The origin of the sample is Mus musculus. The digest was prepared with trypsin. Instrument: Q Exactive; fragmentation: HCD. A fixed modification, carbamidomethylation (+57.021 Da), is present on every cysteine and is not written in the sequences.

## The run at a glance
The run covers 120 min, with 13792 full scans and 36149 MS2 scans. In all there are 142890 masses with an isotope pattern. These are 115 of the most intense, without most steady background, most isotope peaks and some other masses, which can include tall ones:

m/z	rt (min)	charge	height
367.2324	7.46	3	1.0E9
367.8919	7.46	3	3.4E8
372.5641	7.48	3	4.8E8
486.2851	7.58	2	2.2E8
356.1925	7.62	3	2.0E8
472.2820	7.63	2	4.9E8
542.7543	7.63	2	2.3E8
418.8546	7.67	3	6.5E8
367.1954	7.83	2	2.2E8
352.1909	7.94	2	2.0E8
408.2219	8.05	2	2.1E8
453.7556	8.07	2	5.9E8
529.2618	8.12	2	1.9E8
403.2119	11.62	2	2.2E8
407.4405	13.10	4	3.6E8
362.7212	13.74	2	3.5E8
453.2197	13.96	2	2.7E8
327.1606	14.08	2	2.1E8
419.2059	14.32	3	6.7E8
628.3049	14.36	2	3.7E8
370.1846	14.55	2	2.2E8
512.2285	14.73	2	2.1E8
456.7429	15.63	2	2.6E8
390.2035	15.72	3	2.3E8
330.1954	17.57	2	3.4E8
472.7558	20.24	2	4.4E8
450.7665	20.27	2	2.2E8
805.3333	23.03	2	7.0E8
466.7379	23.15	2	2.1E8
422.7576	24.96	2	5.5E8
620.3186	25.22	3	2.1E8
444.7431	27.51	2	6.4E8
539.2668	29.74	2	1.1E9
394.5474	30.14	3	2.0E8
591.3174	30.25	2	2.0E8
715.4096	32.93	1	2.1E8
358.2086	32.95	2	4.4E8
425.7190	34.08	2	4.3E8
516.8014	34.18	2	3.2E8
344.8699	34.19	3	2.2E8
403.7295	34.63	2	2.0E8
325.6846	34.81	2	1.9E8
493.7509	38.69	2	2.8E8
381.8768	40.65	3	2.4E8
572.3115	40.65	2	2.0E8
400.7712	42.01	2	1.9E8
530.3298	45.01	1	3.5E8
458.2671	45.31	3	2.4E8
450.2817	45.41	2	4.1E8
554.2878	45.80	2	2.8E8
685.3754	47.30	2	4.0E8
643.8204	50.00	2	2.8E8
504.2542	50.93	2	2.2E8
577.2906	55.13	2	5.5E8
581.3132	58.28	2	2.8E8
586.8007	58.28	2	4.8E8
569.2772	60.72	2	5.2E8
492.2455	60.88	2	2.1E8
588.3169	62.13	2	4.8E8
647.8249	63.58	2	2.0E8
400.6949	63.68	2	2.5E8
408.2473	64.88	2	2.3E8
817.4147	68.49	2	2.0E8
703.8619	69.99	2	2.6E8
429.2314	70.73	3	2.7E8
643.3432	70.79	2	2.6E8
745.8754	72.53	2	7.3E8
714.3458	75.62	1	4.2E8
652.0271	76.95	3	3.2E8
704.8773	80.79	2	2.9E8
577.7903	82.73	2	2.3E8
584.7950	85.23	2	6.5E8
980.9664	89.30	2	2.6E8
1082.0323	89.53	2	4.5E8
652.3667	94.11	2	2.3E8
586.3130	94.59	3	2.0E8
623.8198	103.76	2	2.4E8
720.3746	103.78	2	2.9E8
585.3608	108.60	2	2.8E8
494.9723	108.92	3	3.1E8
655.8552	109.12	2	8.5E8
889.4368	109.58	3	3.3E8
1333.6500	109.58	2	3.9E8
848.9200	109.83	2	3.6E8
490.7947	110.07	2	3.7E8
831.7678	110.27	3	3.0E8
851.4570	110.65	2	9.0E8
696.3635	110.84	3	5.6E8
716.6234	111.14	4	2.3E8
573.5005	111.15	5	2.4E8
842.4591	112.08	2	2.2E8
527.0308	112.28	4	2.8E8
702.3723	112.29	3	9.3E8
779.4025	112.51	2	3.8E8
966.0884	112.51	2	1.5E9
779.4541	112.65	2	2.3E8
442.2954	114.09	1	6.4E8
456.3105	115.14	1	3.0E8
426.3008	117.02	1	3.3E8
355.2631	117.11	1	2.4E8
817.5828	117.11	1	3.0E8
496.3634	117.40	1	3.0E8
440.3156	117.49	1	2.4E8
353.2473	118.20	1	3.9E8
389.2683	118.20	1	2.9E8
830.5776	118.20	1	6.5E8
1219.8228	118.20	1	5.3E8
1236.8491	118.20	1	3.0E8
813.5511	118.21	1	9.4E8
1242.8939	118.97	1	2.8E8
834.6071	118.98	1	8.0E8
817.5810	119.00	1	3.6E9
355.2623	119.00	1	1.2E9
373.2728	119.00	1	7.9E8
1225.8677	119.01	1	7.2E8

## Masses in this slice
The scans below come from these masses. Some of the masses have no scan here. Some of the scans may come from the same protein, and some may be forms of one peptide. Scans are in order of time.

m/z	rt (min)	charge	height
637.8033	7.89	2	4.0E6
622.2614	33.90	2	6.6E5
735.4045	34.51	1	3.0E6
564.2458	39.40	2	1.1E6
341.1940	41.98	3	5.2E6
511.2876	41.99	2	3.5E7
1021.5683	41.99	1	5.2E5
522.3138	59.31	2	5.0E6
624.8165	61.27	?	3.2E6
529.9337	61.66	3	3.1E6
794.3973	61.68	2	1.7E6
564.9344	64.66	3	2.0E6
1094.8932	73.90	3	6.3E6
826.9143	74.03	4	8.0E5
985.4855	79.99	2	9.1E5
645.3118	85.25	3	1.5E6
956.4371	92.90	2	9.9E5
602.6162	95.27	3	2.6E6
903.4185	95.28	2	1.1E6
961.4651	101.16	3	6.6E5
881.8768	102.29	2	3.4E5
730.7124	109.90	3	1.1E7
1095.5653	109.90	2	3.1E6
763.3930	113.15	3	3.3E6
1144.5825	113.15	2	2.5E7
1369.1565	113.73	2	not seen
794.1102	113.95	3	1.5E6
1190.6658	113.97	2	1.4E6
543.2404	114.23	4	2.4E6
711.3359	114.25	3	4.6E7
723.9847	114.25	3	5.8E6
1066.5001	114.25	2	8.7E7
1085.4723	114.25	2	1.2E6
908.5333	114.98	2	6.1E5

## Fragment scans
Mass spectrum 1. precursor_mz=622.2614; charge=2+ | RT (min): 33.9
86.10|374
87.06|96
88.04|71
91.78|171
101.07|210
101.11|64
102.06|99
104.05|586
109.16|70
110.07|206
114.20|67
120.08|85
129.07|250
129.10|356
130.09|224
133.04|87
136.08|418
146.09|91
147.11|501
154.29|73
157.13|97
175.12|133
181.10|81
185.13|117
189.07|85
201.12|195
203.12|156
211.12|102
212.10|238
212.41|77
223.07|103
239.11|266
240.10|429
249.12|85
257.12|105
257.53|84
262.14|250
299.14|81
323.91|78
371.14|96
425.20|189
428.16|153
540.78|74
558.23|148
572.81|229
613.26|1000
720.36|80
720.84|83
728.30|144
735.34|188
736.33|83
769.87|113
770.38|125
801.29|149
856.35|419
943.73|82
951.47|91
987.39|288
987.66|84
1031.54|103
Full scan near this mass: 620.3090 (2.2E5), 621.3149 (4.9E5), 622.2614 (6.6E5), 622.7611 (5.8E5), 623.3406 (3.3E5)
Peak annotations: immonium D = 88.04, a1 = 101.07, immonium K = 101.11, immonium M = 104.05, int. GA = 129.07, y1-H2O = 129.10, y1-NH3 = 130.09, immonium Y = 136.08, y1 = 147.11, int. MG = 189.07, b2-H2O = 239.11, b2-NH3 = 240.10, b2 = 257.12, y2 = 262.14, b3-NH3 = 371.14, y3 = 425.20, b4-NH3 = 428.16, y10²⁺ = 558.23, y5 = 613.26, y6 = 728.30, b8-H2O = 801.29, y8 = 856.35, y9 = 987.39
Shortlist:
1. QQMGADGMYDK (confidence 90%)

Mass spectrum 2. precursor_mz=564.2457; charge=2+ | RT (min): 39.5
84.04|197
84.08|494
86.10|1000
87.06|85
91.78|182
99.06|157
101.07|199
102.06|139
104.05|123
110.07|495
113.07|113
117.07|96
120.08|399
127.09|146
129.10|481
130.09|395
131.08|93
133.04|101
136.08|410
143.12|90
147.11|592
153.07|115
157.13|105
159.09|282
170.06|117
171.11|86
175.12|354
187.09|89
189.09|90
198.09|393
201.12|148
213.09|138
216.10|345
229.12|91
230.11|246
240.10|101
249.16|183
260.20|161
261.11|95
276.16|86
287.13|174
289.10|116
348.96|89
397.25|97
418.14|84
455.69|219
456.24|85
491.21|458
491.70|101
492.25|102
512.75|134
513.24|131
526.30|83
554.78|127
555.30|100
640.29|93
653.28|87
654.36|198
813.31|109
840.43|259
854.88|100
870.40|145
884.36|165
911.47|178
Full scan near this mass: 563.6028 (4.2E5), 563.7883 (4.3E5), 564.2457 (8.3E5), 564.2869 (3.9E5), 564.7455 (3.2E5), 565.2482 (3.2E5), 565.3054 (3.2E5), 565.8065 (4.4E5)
Peak annotations: no assignments
Shortlist: no peptide assigned
Part of the spectrum fits: GSAAWQEHLK/2 at m/z 563.79, with y1 = 147.11, b3 = 216.10, y2 = 260.20, b4 = 287.13, y3 = 397.25, y4 = 526.30, y6 = 840.43, y7 = 911.47

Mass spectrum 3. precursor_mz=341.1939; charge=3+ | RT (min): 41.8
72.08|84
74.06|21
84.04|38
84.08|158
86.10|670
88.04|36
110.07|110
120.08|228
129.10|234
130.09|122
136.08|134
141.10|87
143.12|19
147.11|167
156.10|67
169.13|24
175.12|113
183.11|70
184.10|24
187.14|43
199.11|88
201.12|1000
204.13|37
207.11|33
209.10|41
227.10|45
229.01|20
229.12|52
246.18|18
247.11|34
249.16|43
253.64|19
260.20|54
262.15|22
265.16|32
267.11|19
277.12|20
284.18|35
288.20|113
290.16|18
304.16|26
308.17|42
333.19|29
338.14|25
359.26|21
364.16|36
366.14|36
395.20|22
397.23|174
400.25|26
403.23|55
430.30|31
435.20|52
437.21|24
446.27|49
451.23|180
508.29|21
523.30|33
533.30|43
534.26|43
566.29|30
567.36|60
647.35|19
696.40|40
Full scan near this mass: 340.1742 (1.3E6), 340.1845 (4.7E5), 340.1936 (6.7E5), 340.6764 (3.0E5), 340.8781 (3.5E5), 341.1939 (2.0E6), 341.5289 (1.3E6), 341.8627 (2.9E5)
Peak annotations: immonium V = 72.08, y1²⁺ = 74.06, immonium E-H2O = 84.04, immonium K-NH3 = 84.08, immonium L/I = 86.10, a1 = 88.04, immonium H = 110.07, y1-H2O = 129.10, y1-NH3 = 130.09, y1 = 147.11, int. PE-CO = 199.11, a2 = 201.12, int. HA = 209.10, int. PE = 227.10, b2 = 229.12, y2 = 260.20, y7³⁺ = 265.16, int. EH = 267.11, y5²⁺ = 284.18, int. HAV = 308.17, int. EHA = 338.14, y3 = 359.26, int. PEH = 364.16, y7²⁺ = 397.23, y4 = 430.30, int. PEHA = 435.20, int. EHAV = 437.21, y5 = 567.36, int. PEHAVL = 647.35, y6 = 696.40
Shortlist:
1. DLPEHAVLK (confidence 99%)

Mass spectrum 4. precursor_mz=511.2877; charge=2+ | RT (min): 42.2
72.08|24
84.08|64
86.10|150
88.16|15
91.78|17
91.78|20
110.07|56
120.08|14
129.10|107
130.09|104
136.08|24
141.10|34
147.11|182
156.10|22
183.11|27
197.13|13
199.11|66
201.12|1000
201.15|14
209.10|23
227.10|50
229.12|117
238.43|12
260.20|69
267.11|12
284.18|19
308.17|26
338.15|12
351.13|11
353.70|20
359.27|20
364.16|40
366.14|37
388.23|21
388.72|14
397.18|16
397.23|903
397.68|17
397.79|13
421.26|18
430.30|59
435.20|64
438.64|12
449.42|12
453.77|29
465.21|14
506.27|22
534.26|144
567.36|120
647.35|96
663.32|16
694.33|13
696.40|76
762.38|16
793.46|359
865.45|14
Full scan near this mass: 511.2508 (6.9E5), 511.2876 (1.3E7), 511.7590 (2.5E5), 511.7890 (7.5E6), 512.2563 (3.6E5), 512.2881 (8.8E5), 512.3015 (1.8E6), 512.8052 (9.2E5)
The same neutral mass as scan 3, at another charge and at about the same time. The peaks in common include that scan's y1, y2, y3, y4, y5, y5²⁺, y6 and y7²⁺.
Peak annotations: immonium V = 72.08, immonium K-NH3 = 84.08, immonium L/I = 86.10, immonium H = 110.07, y1-H2O = 129.10, y1-NH3 = 130.09, y1 = 147.11, int. PE-CO = 199.11, a2 = 201.12, int. HA = 209.10, int. PE = 227.10, b2 = 229.12, y2 = 260.20, int. EH = 267.11, y5²⁺ = 284.18, int. HAV = 308.17, int. EHA = 338.15, y3 = 359.27, int. PEH = 364.16, y7-H2O²⁺ = 388.23, y7-NH3²⁺ = 388.72, y7²⁺ = 397.23, int. HAVL = 421.26, y4 = 430.30, int. PEHA = 435.20, y8²⁺ = 453.77, int. PEHAV = 534.26, y5 = 567.36, int. PEHAVL = 647.35, y6 = 696.40, b7 = 762.38, y7 = 793.46
Shortlist:
1. DLPEHAVLK (confidence 99%)

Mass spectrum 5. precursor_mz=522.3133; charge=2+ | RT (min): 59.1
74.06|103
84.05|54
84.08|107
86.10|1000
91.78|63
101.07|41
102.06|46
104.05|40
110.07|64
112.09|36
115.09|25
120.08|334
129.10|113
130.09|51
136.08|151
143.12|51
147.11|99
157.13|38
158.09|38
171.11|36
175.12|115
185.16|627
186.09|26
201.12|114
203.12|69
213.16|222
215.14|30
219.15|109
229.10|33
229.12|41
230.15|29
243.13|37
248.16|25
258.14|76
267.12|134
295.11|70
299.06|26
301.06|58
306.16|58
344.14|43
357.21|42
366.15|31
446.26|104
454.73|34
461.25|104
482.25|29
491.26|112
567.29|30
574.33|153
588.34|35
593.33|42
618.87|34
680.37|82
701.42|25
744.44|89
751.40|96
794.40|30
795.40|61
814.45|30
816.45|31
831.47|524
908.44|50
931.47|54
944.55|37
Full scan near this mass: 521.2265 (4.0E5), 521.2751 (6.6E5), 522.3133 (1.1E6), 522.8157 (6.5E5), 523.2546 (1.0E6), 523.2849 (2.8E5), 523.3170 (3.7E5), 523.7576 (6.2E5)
Peak annotations: immonium T = 74.06, immonium Q-NH3 = 84.05, immonium L/I = 86.10, immonium Q = 101.07, immonium R-NH3 = 112.09, int. GI-CO = 143.12, y1-NH3 = 158.09, int. GI = 171.11, y1 = 175.12, a2 = 185.16, int. QG = 186.09, int. IS = 201.12, b2 = 213.16, int. LT = 215.14, int. ISG = 258.14, b4 = 357.21, y4 = 461.25, y5 = 574.33, y7 = 744.44, y8 = 831.47, y9 = 944.55
Shortlist:
1. VISGILTQGR (confidence 99%)
Another precursor seems to contribute: M[Oxidation]FASFPTTK/2 at m/z 523.25, with y1 = 147.11, y2 = 248.16, b2 = 295.11, b3 = 366.15, y4 = 446.26, y5 = 593.33, y7 = 751.40

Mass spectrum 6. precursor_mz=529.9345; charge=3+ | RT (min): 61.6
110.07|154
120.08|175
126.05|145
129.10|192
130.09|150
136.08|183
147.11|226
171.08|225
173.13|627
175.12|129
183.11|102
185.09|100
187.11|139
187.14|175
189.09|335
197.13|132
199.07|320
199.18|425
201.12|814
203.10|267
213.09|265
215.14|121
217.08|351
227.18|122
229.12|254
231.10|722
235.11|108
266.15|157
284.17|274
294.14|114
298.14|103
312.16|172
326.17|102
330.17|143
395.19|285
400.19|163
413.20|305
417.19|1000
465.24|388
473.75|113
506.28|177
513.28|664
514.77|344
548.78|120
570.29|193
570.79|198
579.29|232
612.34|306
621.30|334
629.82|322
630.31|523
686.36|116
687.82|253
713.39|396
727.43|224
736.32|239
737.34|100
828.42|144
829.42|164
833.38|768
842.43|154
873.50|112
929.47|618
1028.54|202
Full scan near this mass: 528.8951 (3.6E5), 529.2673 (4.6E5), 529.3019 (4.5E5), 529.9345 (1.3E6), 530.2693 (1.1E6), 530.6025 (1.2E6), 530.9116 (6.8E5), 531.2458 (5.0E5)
Peak annotations: immonium H = 110.07, y1-H2O = 129.10, y1-NH3 = 130.09, y1 = 147.11, int. SL-CO = 173.13, int. SL-H2O = 183.11, int. VS = 187.11, int. LT-CO = 187.14, a2 = 189.09, int. LT-H2O = 197.13, b2-H2O = 199.07, int. SL = 201.12, int. TE-CO = 203.10, int. TE-H2O = 213.09, int. LT = 215.14, b2 = 217.08, int. EV = 229.12, int. TE = 231.10, y2 = 284.17, b3-H2O = 312.16, b3 = 330.17, b4-H2O = 413.20, int. TEVS = 417.19, y8²⁺ = 465.24, y4 = 513.28, y9²⁺ = 514.77, y10-H2O²⁺ = 570.29, y10-H2O²⁺ M+1 = 570.79, y10²⁺ = 579.29, y5 = 612.34, y11-NH3²⁺ = 621.30, y11²⁺ = 629.82, y12²⁺ = 686.36, y6 = 713.39, y7 = 842.43, y8 = 929.47, y9 = 1028.54
Shortlist:
1. ESLTEVSETVTQHK (confidence 99%)

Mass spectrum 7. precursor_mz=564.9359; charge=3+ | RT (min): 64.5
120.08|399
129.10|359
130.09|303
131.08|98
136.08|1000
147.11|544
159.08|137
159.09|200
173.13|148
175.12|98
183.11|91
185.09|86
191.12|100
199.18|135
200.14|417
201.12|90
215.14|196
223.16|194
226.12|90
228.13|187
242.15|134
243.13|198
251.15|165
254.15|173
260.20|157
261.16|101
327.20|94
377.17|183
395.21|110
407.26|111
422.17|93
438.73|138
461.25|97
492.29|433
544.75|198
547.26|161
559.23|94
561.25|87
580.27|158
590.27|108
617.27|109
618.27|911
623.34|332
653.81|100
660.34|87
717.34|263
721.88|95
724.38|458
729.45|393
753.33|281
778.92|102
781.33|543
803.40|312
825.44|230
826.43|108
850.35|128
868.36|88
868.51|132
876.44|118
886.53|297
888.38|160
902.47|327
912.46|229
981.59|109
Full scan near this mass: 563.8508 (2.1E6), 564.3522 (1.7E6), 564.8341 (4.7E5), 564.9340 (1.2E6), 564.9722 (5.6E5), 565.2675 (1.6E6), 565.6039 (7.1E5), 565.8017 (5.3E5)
Peak annotations: immonium F = 120.08, y1-H2O = 129.10, y1-NH3 = 130.09, immonium Y = 136.08, y1 = 147.11, y2 = 260.20, y3 = 407.26, b5 = 561.25, a6 = 590.27, b6 = 618.27, y5 = 623.34, y6 = 724.38, a7 = 753.33, b7 = 781.33, y7 = 825.44, b8-H2O = 850.35, b8 = 868.36, y8 = 912.46
Shortlist:
1. TRDMGGYSTTTDFIK (confidence 99%)

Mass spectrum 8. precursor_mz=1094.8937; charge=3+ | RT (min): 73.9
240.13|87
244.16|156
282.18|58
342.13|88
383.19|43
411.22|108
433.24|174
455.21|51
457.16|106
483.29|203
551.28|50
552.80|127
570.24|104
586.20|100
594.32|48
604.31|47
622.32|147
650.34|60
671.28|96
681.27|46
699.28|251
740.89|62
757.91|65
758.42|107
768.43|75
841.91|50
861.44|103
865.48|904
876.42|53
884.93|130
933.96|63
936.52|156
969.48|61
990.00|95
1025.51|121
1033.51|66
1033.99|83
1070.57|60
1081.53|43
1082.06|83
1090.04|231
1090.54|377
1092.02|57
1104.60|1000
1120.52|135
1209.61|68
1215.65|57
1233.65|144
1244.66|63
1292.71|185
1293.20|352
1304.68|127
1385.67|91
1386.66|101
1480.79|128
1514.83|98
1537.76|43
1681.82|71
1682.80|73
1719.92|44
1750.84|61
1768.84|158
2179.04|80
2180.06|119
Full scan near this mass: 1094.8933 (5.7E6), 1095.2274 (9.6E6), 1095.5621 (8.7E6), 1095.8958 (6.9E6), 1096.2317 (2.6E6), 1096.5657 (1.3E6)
Peak annotations: int. APA = 240.13, y2 = 244.16, int. PLA = 282.18, int. PED = 342.13, int. PPST = 383.19, int. PLAE = 411.22, y9²⁺ = 433.24, b4 = 455.21, int. PEDD = 457.16, y5 = 483.29, int. PPSTPA = 551.28, y12²⁺ = 552.80, b5 = 570.24, int. PEDDE = 586.20, b6-H2O = 681.27, b6 = 699.28, y16²⁺ = 757.91, y16²⁺ M+1 = 758.42, y8 = 768.43, y9 = 865.48, b18-NH3²⁺ = 876.42, b18²⁺ = 884.93, y10 = 936.52, b20²⁺ = 990.00, b21²⁺ = 1025.51, b22-NH3²⁺ = 1081.53, y24²⁺ = 1082.06, b22²⁺ = 1090.04, b22²⁺ M+1 = 1090.54, y12 = 1104.60, b10 = 1120.52, b25²⁺ = 1209.61, y13-H2O = 1215.65, y13 = 1233.65, y28²⁺ = 1292.71, y28²⁺ M+1 = 1293.20, y14 = 1304.68, b13 = 1385.67, y16 = 1514.83, b17 = 1681.82, b18-H2O = 1750.84, b18 = 1768.84, b22 = 2179.04, b22 M+1 = 2180.06
Shortlist:
1. LPEDDEPPARPPAPAGASPLAEPAAPPSTPAAPK (confidence 90%)

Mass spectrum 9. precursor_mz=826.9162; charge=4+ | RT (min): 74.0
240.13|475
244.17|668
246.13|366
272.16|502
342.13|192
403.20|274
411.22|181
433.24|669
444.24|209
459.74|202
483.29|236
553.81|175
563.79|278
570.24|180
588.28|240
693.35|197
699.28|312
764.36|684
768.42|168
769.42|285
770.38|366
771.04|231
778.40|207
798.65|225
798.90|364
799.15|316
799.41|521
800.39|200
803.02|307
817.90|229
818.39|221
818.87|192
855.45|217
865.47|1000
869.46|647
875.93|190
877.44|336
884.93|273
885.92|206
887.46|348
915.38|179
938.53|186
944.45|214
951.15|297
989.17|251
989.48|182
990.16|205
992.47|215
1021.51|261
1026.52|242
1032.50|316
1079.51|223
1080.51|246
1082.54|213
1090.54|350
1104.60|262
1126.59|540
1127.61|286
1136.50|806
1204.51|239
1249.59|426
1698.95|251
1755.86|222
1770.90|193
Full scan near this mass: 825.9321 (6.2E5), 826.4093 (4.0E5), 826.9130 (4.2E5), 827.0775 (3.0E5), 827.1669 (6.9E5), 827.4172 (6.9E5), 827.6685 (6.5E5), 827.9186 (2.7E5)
Peak annotations: no assignments
Shortlist: no peptide assigned

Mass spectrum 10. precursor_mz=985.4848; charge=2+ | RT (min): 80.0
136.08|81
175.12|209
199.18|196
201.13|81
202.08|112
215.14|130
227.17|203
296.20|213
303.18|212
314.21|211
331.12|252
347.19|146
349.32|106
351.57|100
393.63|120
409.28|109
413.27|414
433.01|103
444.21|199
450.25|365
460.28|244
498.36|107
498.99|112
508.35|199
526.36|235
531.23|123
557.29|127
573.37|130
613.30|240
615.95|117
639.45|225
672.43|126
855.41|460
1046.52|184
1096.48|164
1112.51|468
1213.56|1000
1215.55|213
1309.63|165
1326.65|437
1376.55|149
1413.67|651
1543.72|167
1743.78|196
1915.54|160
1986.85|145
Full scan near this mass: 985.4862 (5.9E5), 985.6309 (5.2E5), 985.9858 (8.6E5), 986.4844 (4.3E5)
Peak annotations: immonium Y = 136.08, y1 = 175.12, a2 = 199.18, int. SN = 202.08, int. LT = 215.14, b2 = 227.17, b3-H2O = 296.20, y2 = 303.18, b3 = 314.21, int. SNE = 331.12, int. LSNE = 444.21, y3 = 450.25, b5 = 557.29, y4 = 613.30, y6 = 855.41, y8 = 1112.51, y9 = 1213.56, y10-NH3 = 1309.63, y10 = 1326.65, y11 = 1413.67, y14 = 1743.78
Shortlist:
1. ILSNESLTQENQYFQR (confidence 99%)

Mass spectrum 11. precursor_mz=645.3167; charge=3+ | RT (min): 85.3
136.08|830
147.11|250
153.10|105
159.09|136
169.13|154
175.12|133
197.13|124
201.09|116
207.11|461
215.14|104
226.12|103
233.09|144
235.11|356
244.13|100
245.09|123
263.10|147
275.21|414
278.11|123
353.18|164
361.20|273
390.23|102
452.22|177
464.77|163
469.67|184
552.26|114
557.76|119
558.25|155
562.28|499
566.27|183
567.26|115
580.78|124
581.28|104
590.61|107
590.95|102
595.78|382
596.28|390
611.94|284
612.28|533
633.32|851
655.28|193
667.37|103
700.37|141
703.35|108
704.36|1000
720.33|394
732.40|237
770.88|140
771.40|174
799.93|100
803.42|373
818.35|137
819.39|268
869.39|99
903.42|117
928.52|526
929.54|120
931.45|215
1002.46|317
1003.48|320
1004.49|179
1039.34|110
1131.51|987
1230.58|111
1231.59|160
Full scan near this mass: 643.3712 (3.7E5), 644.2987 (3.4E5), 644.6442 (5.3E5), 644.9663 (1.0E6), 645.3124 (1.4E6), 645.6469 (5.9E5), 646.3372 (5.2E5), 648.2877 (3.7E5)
Peak annotations: immonium Y = 136.08, y1 = 147.11, int. AE = 201.09, y4-H2O²⁺ = 244.13, y2 = 275.21, y3 = 390.23, y5 = 562.28, b9²⁺ = 566.27, y6 = 633.32, b5 = 655.28, y7 = 704.36, y8 = 803.42, b6 = 818.35, b8 = 1002.46, b9 = 1131.51, b10 = 1230.58, b10 M+1 = 1231.59
Shortlist:
1. GDYYRYLAEVAAGDDKK (confidence 99%)

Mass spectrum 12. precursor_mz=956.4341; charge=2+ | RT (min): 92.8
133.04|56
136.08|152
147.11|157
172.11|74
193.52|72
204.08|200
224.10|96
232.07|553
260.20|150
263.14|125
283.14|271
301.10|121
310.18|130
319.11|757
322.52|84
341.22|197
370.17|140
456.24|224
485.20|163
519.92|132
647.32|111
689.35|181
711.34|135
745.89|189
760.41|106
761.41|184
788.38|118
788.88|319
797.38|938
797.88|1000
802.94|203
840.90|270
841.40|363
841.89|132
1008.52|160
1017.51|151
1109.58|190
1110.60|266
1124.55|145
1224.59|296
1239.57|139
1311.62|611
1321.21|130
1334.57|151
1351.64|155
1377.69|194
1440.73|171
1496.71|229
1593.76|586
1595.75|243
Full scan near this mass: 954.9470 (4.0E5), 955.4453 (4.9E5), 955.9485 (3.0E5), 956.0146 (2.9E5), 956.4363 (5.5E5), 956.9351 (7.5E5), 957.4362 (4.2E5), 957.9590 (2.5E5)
Peak annotations: a1 = 133.04, y1 = 147.11, a2 = 204.08, b2 = 232.07, y2 = 260.20, int. PGQ = 283.14, b3-H2O = 301.10, b3 = 319.11, int. SPGQ = 370.17, int. PGQSD = 485.20, y5 = 647.32, y12-H2O²⁺ = 711.34, y6 = 760.41, y14-H2O²⁺ = 788.38, y14²⁺ = 797.38, y14²⁺ M+1 = 797.88, y15²⁺ = 840.90, y15²⁺ M+1 = 841.40, y8 = 1008.52, y10 = 1224.59, y11 = 1311.62, y13 = 1496.71, y14 = 1593.76
Shortlist:
1. CASPGQSDTTFLEEELK (confidence 99%)

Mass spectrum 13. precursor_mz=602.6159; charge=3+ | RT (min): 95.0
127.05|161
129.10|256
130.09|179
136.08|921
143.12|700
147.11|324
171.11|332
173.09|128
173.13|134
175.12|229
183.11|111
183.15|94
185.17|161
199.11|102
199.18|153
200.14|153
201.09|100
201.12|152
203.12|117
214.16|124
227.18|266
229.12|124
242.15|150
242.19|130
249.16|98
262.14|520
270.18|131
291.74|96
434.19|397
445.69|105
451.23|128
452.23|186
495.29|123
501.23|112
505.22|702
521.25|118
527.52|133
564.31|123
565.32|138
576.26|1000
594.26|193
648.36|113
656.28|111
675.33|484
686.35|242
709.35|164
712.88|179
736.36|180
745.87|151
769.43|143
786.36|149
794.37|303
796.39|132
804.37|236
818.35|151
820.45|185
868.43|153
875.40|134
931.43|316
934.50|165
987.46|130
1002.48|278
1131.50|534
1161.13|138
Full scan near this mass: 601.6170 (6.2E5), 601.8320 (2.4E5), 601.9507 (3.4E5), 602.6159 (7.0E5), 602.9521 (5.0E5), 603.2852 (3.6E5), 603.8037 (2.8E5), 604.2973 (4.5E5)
Relative to scan 11, the neutral mass is about 128.10 Da lighter. The peaks in common include that scan's b6, b8, b9 and y1. Moved by the same mass: that scan's y5 to 434.19 (y4 here), y6 to 505.22 (y5 here), y7 to 576.26 (y6 here), y8 to 675.33 (y7 here).
Peak annotations: y1-H2O = 129.10, y1-NH3 = 130.09, immonium Y = 136.08, int. VA-CO = 143.12, y1 = 147.11, int. VA = 171.11, int. AE-CO = 173.09, int. AE = 201.09, int. EV-CO = 201.12, int. EV = 229.12, int. VAA = 242.15, y2 = 262.14, y4 = 434.19, y5 = 505.22, y6 = 576.26, y7 = 675.33, y8-H2O = 786.36, y8 = 804.37, b6 = 818.35, y9 = 875.40, b7 = 931.43, b8 = 1002.48, b9 = 1131.50
Shortlist:
1. GDYYRYLAEVAAGDDK (confidence 99%)

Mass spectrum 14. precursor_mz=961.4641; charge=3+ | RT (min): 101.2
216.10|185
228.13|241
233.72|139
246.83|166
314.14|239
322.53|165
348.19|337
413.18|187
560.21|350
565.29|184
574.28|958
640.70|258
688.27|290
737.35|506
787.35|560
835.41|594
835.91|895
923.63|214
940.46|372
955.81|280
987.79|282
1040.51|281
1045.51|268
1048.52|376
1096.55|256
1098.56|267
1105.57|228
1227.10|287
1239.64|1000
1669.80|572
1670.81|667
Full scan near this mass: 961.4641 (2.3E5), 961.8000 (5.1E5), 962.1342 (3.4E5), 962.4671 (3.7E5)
Peak annotations: int. QV = 228.13, int. QGQ = 314.14, y4 = 348.19, int. PWE = 413.18, b4 = 560.21, y6 = 574.28, b5 = 688.27, y7 = 737.35, b6 = 787.35, y16²⁺ = 835.41, y16²⁺ M+1 = 835.91, prec-NH3³⁺ = 955.81, y20²⁺ = 1048.52, y16 = 1669.80, y16 M+1 = 1670.81
Shortlist:
1. M[Oxidation]PWEQVQGQLPALQDTGHLYPESGGK (confidence 90%)

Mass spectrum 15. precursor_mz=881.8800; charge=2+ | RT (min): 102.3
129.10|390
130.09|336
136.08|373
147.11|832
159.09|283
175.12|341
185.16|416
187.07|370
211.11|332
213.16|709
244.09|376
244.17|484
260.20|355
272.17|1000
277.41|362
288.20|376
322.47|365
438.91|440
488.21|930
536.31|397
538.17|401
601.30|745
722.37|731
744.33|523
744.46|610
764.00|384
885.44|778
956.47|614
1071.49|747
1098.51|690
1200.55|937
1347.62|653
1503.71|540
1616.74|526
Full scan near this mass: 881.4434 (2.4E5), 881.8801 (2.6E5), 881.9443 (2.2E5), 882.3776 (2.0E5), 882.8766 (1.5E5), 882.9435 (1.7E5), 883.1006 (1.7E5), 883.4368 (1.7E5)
Peak annotations: y1-H2O = 129.10, y1-NH3 = 130.09, immonium Y = 136.08, y1 = 147.11, int. GGE = 244.09, y4 = 536.31, y6 = 722.37, y7 = 885.44, y8 = 956.47, y9 = 1071.49, y10 = 1200.55, y11 = 1347.62
Shortlist:
1. GGGEDFEDAYGELEFK (confidence 99%)

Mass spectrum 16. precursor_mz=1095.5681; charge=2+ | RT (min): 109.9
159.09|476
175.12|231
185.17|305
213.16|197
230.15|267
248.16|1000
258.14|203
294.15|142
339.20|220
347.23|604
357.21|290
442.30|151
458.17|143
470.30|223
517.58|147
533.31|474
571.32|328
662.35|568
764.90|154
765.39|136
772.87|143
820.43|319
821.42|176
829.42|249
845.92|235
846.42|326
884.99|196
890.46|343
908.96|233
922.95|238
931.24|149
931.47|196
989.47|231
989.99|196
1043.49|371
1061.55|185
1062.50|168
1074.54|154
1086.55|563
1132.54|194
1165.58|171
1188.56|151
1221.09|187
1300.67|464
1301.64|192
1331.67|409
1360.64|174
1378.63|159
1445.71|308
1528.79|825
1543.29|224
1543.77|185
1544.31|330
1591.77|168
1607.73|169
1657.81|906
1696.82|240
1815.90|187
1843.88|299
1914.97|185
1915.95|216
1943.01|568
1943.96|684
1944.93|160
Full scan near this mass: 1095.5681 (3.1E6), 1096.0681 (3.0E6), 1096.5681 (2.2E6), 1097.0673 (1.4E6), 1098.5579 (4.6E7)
Compared with scan 5, the neutral mass is about 1146.51 Da heavier. Shared peaks include that scan's b2 and b4. Shifted by that mass: scan 5's y4 to 1607.73 (y13 here).
Peak annotations: immonium W = 159.09, a2 = 185.17, b2 = 213.16, y2-H2O = 230.15, y2 = 248.16, int. ISG = 258.14, b4-H2O = 339.20, y3 = 347.23, b4 = 357.21, a5 = 442.30, b5 = 470.30, y4 = 533.31, y5 = 662.35, b14²⁺ = 764.90, b15²⁺ = 829.42, y7 = 890.46, y15-NH3²⁺ = 908.96, y17²⁺ = 989.47, prec-H2O²⁺ = 1086.55, b12 = 1300.67, y11-H2O = 1360.64, y11 = 1378.63, b14 = 1528.79, y13 = 1607.73, b15 = 1657.81, y15-H2O = 1815.90, b16 = 1843.88, a17 = 1914.97, b17 = 1943.01
Shortlist:
1. VISGILTQGRCDIDEWVTK (confidence 99%)

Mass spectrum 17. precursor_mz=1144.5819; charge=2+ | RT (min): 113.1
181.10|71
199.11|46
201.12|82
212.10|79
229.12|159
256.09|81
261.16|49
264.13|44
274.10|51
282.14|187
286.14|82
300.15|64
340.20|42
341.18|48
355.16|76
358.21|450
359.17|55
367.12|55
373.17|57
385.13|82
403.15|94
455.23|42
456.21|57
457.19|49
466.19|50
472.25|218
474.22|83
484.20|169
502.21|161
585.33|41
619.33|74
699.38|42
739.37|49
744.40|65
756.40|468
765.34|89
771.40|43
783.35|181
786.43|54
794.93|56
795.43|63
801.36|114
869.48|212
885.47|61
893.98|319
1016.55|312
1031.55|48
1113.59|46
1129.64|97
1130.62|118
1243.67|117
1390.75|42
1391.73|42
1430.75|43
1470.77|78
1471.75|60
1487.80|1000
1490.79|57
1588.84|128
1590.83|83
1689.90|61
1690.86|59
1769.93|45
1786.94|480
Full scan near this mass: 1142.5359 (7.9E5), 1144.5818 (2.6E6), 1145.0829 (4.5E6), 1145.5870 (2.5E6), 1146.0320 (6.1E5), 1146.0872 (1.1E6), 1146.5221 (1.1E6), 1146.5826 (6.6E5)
Peak annotations: int. PT-H2O = 181.10, int. PT = 199.11, a2 = 201.12, int. NP = 212.10, b2 = 229.12, int. EGS-H2O = 256.09, y2 = 261.16, int. EGS = 274.10, int. PTT-H2O = 282.14, b3 = 286.14, int. PTT = 300.15, y3-H2O = 340.20, y3-NH3 = 341.18, b4-H2O = 355.16, y3 = 358.21, int. PFN = 359.17, b4 = 373.17, int. EGSE = 403.15, y4-NH3 = 455.23, y4 = 472.25, a5 = 474.22, b5-H2O = 484.20, b5 = 502.21, y5 = 585.33, int. PFNLF = 619.33, y6 = 699.38, y7-NH3 = 739.37, y13²⁺ = 744.40, y7 = 756.40, b8-H2O = 783.35, y14²⁺ = 794.93, y14²⁺ M+1 = 795.43, b8 = 801.36, y8 = 869.48, y16-NH3²⁺ = 885.47, y16²⁺ = 893.98, y9 = 1016.55, y10 = 1129.64, y11 = 1243.67, y12 = 1390.75, y13-NH3 = 1470.77, y13 = 1487.80, y14 = 1588.84, y15 = 1689.90, y16-NH3 = 1769.93, y16 = 1786.94
Shortlist:
1. VEGSEPTTPFNLFIGNLNPNK (confidence 99%)

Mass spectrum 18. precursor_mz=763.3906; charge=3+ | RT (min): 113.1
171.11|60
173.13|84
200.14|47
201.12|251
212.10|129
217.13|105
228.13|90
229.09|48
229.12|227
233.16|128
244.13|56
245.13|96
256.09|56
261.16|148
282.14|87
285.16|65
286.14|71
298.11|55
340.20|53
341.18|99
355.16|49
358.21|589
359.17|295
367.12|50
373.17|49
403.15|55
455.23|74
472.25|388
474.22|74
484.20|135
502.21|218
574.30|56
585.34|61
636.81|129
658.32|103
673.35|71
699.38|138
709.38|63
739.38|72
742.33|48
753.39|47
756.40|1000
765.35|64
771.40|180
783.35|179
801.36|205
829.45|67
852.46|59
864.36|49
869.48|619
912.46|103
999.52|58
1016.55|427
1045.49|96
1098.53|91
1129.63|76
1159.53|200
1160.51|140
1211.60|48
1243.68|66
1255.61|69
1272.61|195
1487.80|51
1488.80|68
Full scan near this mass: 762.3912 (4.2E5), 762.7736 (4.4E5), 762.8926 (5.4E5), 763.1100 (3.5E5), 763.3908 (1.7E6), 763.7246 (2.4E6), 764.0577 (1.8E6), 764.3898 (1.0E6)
The same neutral mass as scan 17, at another charge and at about the same time. The peaks in common include that scan's y5, y6, y7, y8, y9, y10, y11 and y13.
Peak annotations: int. IG = 171.11, int. NL-CO = 200.14, a2 = 201.12, int. NP = 212.10, int. PF-CO = 217.13, int. NL = 228.13, b2 = 229.12, y2-NH3 = 244.13, int. PF = 245.13, y2 = 261.16, int. IGN = 285.16, b3 = 286.14, y3-H2O = 340.20, y3-NH3 = 341.18, b4-H2O = 355.16, y3 = 358.21, int. PFN = 359.17, b4 = 373.17, int. EGSE = 403.15, y4-NH3 = 455.23, y4 = 472.25, a5 = 474.22, b5-H2O = 484.20, b5 = 502.21, y5 = 585.34, int. PTTPFN = 658.32, y6 = 699.38, y7-NH3 = 739.38, y7 = 756.40, b8-H2O = 783.35, b8 = 801.36, y8-NH3 = 852.46, y8 = 869.48, y9-NH3 = 999.52, y9 = 1016.55, b10 = 1045.49, y10 = 1129.63, b11 = 1159.53, y11 = 1243.68, b12 = 1272.61, y13 = 1487.80, y13 M+1 = 1488.80
Shortlist:
1. VEGSEPTTPFNLFIGNLNPNK (confidence 99%)

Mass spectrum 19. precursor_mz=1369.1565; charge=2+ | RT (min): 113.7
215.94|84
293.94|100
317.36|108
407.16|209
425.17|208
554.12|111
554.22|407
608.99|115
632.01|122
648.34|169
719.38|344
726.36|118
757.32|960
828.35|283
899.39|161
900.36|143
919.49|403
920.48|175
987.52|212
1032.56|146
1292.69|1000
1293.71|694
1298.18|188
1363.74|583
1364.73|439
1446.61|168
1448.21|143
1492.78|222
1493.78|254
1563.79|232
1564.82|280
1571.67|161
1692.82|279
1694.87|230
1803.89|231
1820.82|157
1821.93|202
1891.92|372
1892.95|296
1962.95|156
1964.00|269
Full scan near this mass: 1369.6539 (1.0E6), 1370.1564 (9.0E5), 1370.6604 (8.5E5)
Peak annotations: b4-H2O = 425.17, y5 = 648.34, y6 = 719.38, b7-H2O = 757.32, b8-H2O = 828.35, b9-H2O = 899.39, b9-NH3 = 900.36, y8 = 919.49, y11 = 1292.69, y12 = 1363.74, y13 = 1492.78, y13 M+1 = 1493.78, y14 = 1563.79, y15 = 1692.82, y16-NH3 = 1803.89, y17 = 1891.92, y18 = 1962.95
Shortlist:
1. EPESFNAAAQEAEAPYISIACDLIK (confidence 90%)

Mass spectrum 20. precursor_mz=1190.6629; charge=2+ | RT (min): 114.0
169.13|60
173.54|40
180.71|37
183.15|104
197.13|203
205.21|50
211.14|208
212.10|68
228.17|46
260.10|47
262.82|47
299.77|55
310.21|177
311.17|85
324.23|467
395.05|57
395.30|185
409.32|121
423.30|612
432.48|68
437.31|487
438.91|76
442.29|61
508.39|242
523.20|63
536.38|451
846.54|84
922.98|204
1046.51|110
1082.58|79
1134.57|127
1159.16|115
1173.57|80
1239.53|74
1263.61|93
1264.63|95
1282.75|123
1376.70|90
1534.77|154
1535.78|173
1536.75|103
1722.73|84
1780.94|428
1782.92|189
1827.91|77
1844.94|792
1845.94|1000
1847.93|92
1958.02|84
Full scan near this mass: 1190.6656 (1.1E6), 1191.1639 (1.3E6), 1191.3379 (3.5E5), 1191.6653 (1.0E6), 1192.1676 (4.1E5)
Peak annotations: a2 = 169.13, b2 = 197.13, b3 = 310.21, int. PNV = 311.17, int. PLL = 324.23, a4 = 395.30, b4 = 423.30, int. PLLL = 437.31, a5 = 508.39, b5 = 536.38, b8 = 846.54, y17²⁺ = 922.98, y10 = 1134.57, y11 = 1263.61, y12 = 1376.70, y14 = 1534.77, y14 M+1 = 1535.78, y17-CH4SO = 1780.94, y17-NH3 = 1827.91, y17 = 1844.94, y17 M+1 = 1845.94, y18 = 1958.02
Shortlist:
1. VPLLLPNVSALESQIEM[Oxidation]GNIVK (confidence 90%)

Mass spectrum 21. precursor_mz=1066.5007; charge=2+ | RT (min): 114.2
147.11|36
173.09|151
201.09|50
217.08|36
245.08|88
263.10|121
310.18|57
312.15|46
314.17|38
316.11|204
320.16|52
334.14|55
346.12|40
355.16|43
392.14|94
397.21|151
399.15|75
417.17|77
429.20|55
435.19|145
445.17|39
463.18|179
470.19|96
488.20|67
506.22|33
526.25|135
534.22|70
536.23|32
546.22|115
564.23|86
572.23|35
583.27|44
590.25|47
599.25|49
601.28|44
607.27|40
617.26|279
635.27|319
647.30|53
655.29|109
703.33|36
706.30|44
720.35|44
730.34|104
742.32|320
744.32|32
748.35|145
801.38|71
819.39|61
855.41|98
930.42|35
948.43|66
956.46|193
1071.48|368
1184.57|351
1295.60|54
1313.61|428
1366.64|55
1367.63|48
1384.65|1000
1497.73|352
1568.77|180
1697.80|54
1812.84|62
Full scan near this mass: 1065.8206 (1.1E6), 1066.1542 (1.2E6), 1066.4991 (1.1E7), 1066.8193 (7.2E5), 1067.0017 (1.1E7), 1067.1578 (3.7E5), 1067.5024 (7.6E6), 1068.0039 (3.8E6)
Peak annotations: y1 = 147.11, b2 = 173.09, int. EA = 201.09, int. DT = 217.08, int. DE = 245.08, int. FD = 263.10, y2 = 310.18, int. EAI = 314.17, int. DEA = 316.11, b3 = 320.16, int. AFD = 334.14, int. SEE = 346.12, int. FDE = 392.14, y3 = 397.21, int. DEAI = 429.20, b4 = 435.19, int. AFDE = 463.18, y4 = 526.25, b5-H2O = 546.22, b5 = 564.23, a6 = 607.27, b6-H2O = 617.26, b6 = 635.27, y5 = 655.29, a7 = 720.35, b7-H2O = 730.34, y6 = 742.32, b7 = 748.35, b8-H2O = 801.38, b8 = 819.39, y7 = 855.41, b9-H2O = 930.42, b9 = 948.43, y8 = 956.46, y9 = 1071.48, y10 = 1184.57, y11-H2O = 1295.60, y11 = 1313.61, y12-H2O = 1366.64, y12-NH3 = 1367.63, y12 = 1384.65, y13 = 1497.73, y14 = 1568.77, y15 = 1697.80, y16 = 1812.84
Shortlist:
1. TAFDEAIAELDTLSEESYK (confidence 99%)

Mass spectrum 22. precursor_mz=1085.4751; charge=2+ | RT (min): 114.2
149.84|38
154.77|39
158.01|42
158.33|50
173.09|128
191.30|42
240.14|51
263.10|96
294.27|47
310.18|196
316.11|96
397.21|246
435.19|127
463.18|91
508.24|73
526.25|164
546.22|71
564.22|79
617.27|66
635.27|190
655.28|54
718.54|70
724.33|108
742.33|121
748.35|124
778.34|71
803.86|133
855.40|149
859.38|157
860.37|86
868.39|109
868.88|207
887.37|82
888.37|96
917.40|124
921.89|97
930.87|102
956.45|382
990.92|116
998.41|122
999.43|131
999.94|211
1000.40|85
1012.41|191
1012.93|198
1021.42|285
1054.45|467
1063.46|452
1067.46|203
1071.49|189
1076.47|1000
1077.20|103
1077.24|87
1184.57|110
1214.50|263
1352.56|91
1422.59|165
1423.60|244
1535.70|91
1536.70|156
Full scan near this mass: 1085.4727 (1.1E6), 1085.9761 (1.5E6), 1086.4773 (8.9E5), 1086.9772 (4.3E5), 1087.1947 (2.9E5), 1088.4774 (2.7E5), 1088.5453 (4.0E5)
Against scan 21, the neutral mass is about 37.95 Da heavier. Recurring here: that scan's y3, y4, y5, y6, y7, y8, y9 and y10. Moved by the same mass: that scan's y12 to 1422.59, y13 to 1535.70.
Peak annotations: b2 = 173.09, int. FD = 263.10, y2 = 310.18, int. DEA = 316.11, y3 = 397.21, b4 = 435.19, int. AFDE = 463.18, y4-H2O = 508.24, y4 = 526.25, b5-H2O = 546.22, b5 = 564.22, b6 = 635.27, y5 = 655.28, y6 = 742.33, b7 = 748.35, y14²⁺ = 803.86, y7 = 855.40, y15-H2O²⁺ = 859.38, y15²⁺ = 868.39, y15²⁺ M+1 = 868.88, y16-NH3²⁺ = 917.40, y8 = 956.45, y17-NH3²⁺ = 990.92, y17²⁺ = 999.43, y17²⁺ M+1 = 999.94, y9-NH3 = 1054.45, y9 = 1071.49, prec-H2O²⁺ = 1076.47, y10 = 1184.57, b11 = 1214.50, y12 = 1422.59, y12 M+1 = 1423.60, y13 = 1535.70, y13 M+1 = 1536.70
Shortlist:
1. TAFDEAIAELDTLSEESYK, carrying a calcium ion in place of two protons (+37.947 Da) at an undetermined site (confidence 90%)

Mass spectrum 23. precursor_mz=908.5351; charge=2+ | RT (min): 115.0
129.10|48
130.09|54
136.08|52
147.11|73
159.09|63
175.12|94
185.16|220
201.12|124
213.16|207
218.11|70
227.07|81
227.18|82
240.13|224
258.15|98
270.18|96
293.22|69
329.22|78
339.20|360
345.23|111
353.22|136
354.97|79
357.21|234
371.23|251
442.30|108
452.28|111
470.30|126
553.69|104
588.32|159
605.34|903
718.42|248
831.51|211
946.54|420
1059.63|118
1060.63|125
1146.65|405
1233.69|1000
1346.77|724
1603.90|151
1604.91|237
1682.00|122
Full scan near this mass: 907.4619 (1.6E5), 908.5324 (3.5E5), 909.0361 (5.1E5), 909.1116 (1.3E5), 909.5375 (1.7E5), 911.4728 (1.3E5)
Peak annotations: immonium Y = 136.08, y1 = 175.12, a2 = 185.16, int. SI = 201.12, b2 = 213.16, int. II = 227.18, int. LGS-H2O = 240.13, int. LGS = 258.15, b3 = 270.18, a4 = 329.22, b4-H2O = 339.20, y3 = 345.23, b4 = 357.21, int. LGSI = 371.23, a5 = 442.30, b5-H2O = 452.28, b5 = 470.30, y5-NH3 = 588.32, y5 = 605.34, y6 = 718.42, y7 = 831.51, y8 = 946.54, y9 = 1059.63, y9 M+1 = 1060.63, y10 = 1146.65, y11 = 1233.69, y12 = 1346.77, y15 = 1603.90, y15 M+1 = 1604.91
Shortlist:
1. VLGSIISSLDLLPYGLR (confidence 99%)

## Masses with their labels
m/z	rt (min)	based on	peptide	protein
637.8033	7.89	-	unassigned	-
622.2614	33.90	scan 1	QQMGADGMYDK	Pax6
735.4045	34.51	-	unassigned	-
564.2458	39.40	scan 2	unassigned	-
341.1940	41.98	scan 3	DLPEHAVLK	Hnrnpu
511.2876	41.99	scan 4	DLPEHAVLK	Hnrnpu
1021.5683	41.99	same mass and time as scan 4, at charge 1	DLPEHAVLK	Hnrnpu
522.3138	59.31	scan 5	VISGILTQGR	Rs1
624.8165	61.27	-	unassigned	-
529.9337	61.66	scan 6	ESLTEVSETVTQHK	Rtn4
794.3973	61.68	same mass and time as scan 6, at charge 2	ESLTEVSETVTQHK	Rtn4
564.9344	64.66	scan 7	TRDMGGYSTTTDFIK	Idh3b
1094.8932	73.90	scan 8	LPEDDEPPARPPAPAGASPLAEPAAPPSTPAAPK	Rtn4
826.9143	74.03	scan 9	unassigned	-
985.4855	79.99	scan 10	ILSNESLTQENQYFQR	Padi2
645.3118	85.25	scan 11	GDYYRYLAEVAAGDDKK	Ywhaz
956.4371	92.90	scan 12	CASPGQSDTTFLEEELK	Pgm2l1
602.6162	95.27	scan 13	GDYYRYLAEVAAGDDK	Ywhaz
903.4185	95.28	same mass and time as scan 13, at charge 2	GDYYRYLAEVAAGDDK	Ywhaz
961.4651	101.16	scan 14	M[Oxidation]PWEQVQGQLPALQDTGHLYPESGGK	Ctbp2 (or a close relative)
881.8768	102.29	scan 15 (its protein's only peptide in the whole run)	GGGEDFEDAYGELEFK	Slc8a3 (rests on one peptide)
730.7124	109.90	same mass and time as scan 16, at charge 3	VISGILTQGRCDIDEWVTK	Rs1
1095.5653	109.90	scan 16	VISGILTQGRCDIDEWVTK	Rs1
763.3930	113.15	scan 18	VEGSEPTTPFNLFIGNLNPNK	Ncl
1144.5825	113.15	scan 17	VEGSEPTTPFNLFIGNLNPNK	Ncl
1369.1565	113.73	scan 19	EPESFNAAAQEAEAPYISIACDLIK	Rtn4
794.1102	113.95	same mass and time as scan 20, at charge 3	VPLLLPNVSALESQIEM[Oxidation]GNIVK	Rtn4
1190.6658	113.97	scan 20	VPLLLPNVSALESQIEM[Oxidation]GNIVK	Rtn4
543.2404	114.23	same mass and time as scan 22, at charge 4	TAFDEAIAELDTLSEESYK + a calcium ion in place of two protons (+37.947 Da) (site open)	Ywhaz
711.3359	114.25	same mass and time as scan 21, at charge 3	TAFDEAIAELDTLSEESYK	Ywhaz
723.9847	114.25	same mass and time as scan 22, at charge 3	TAFDEAIAELDTLSEESYK + a calcium ion in place of two protons (+37.947 Da) (site open)	Ywhaz
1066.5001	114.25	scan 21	TAFDEAIAELDTLSEESYK	Ywhaz
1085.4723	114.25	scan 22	TAFDEAIAELDTLSEESYK plus a calcium ion in place of two protons (+37.947 Da), site not determined	Ywhaz
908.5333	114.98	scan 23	VLGSIISSLDLLPYGLR	Iqgap2

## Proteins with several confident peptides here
- Scans 5 and 16: 2 peptides of Retinoschisin (Rs1, Q9Z1L4). These scans cover residues 132-150 of its 224 residues.
- Scans 6, 8, 19 and 20: 4 peptides of Reticulon-4 (Rtn4, Q99P72). These scans cover residues 128-161, 657-681, 747-760 and 918-939 of its 1162 residues.
- Scans 11, 13, 21 and 22: 3 peptides of 14-3-3 protein zeta/delta (Ywhaz, P63101). These scans cover residues 123-139 and 194-212 of its 245 residues.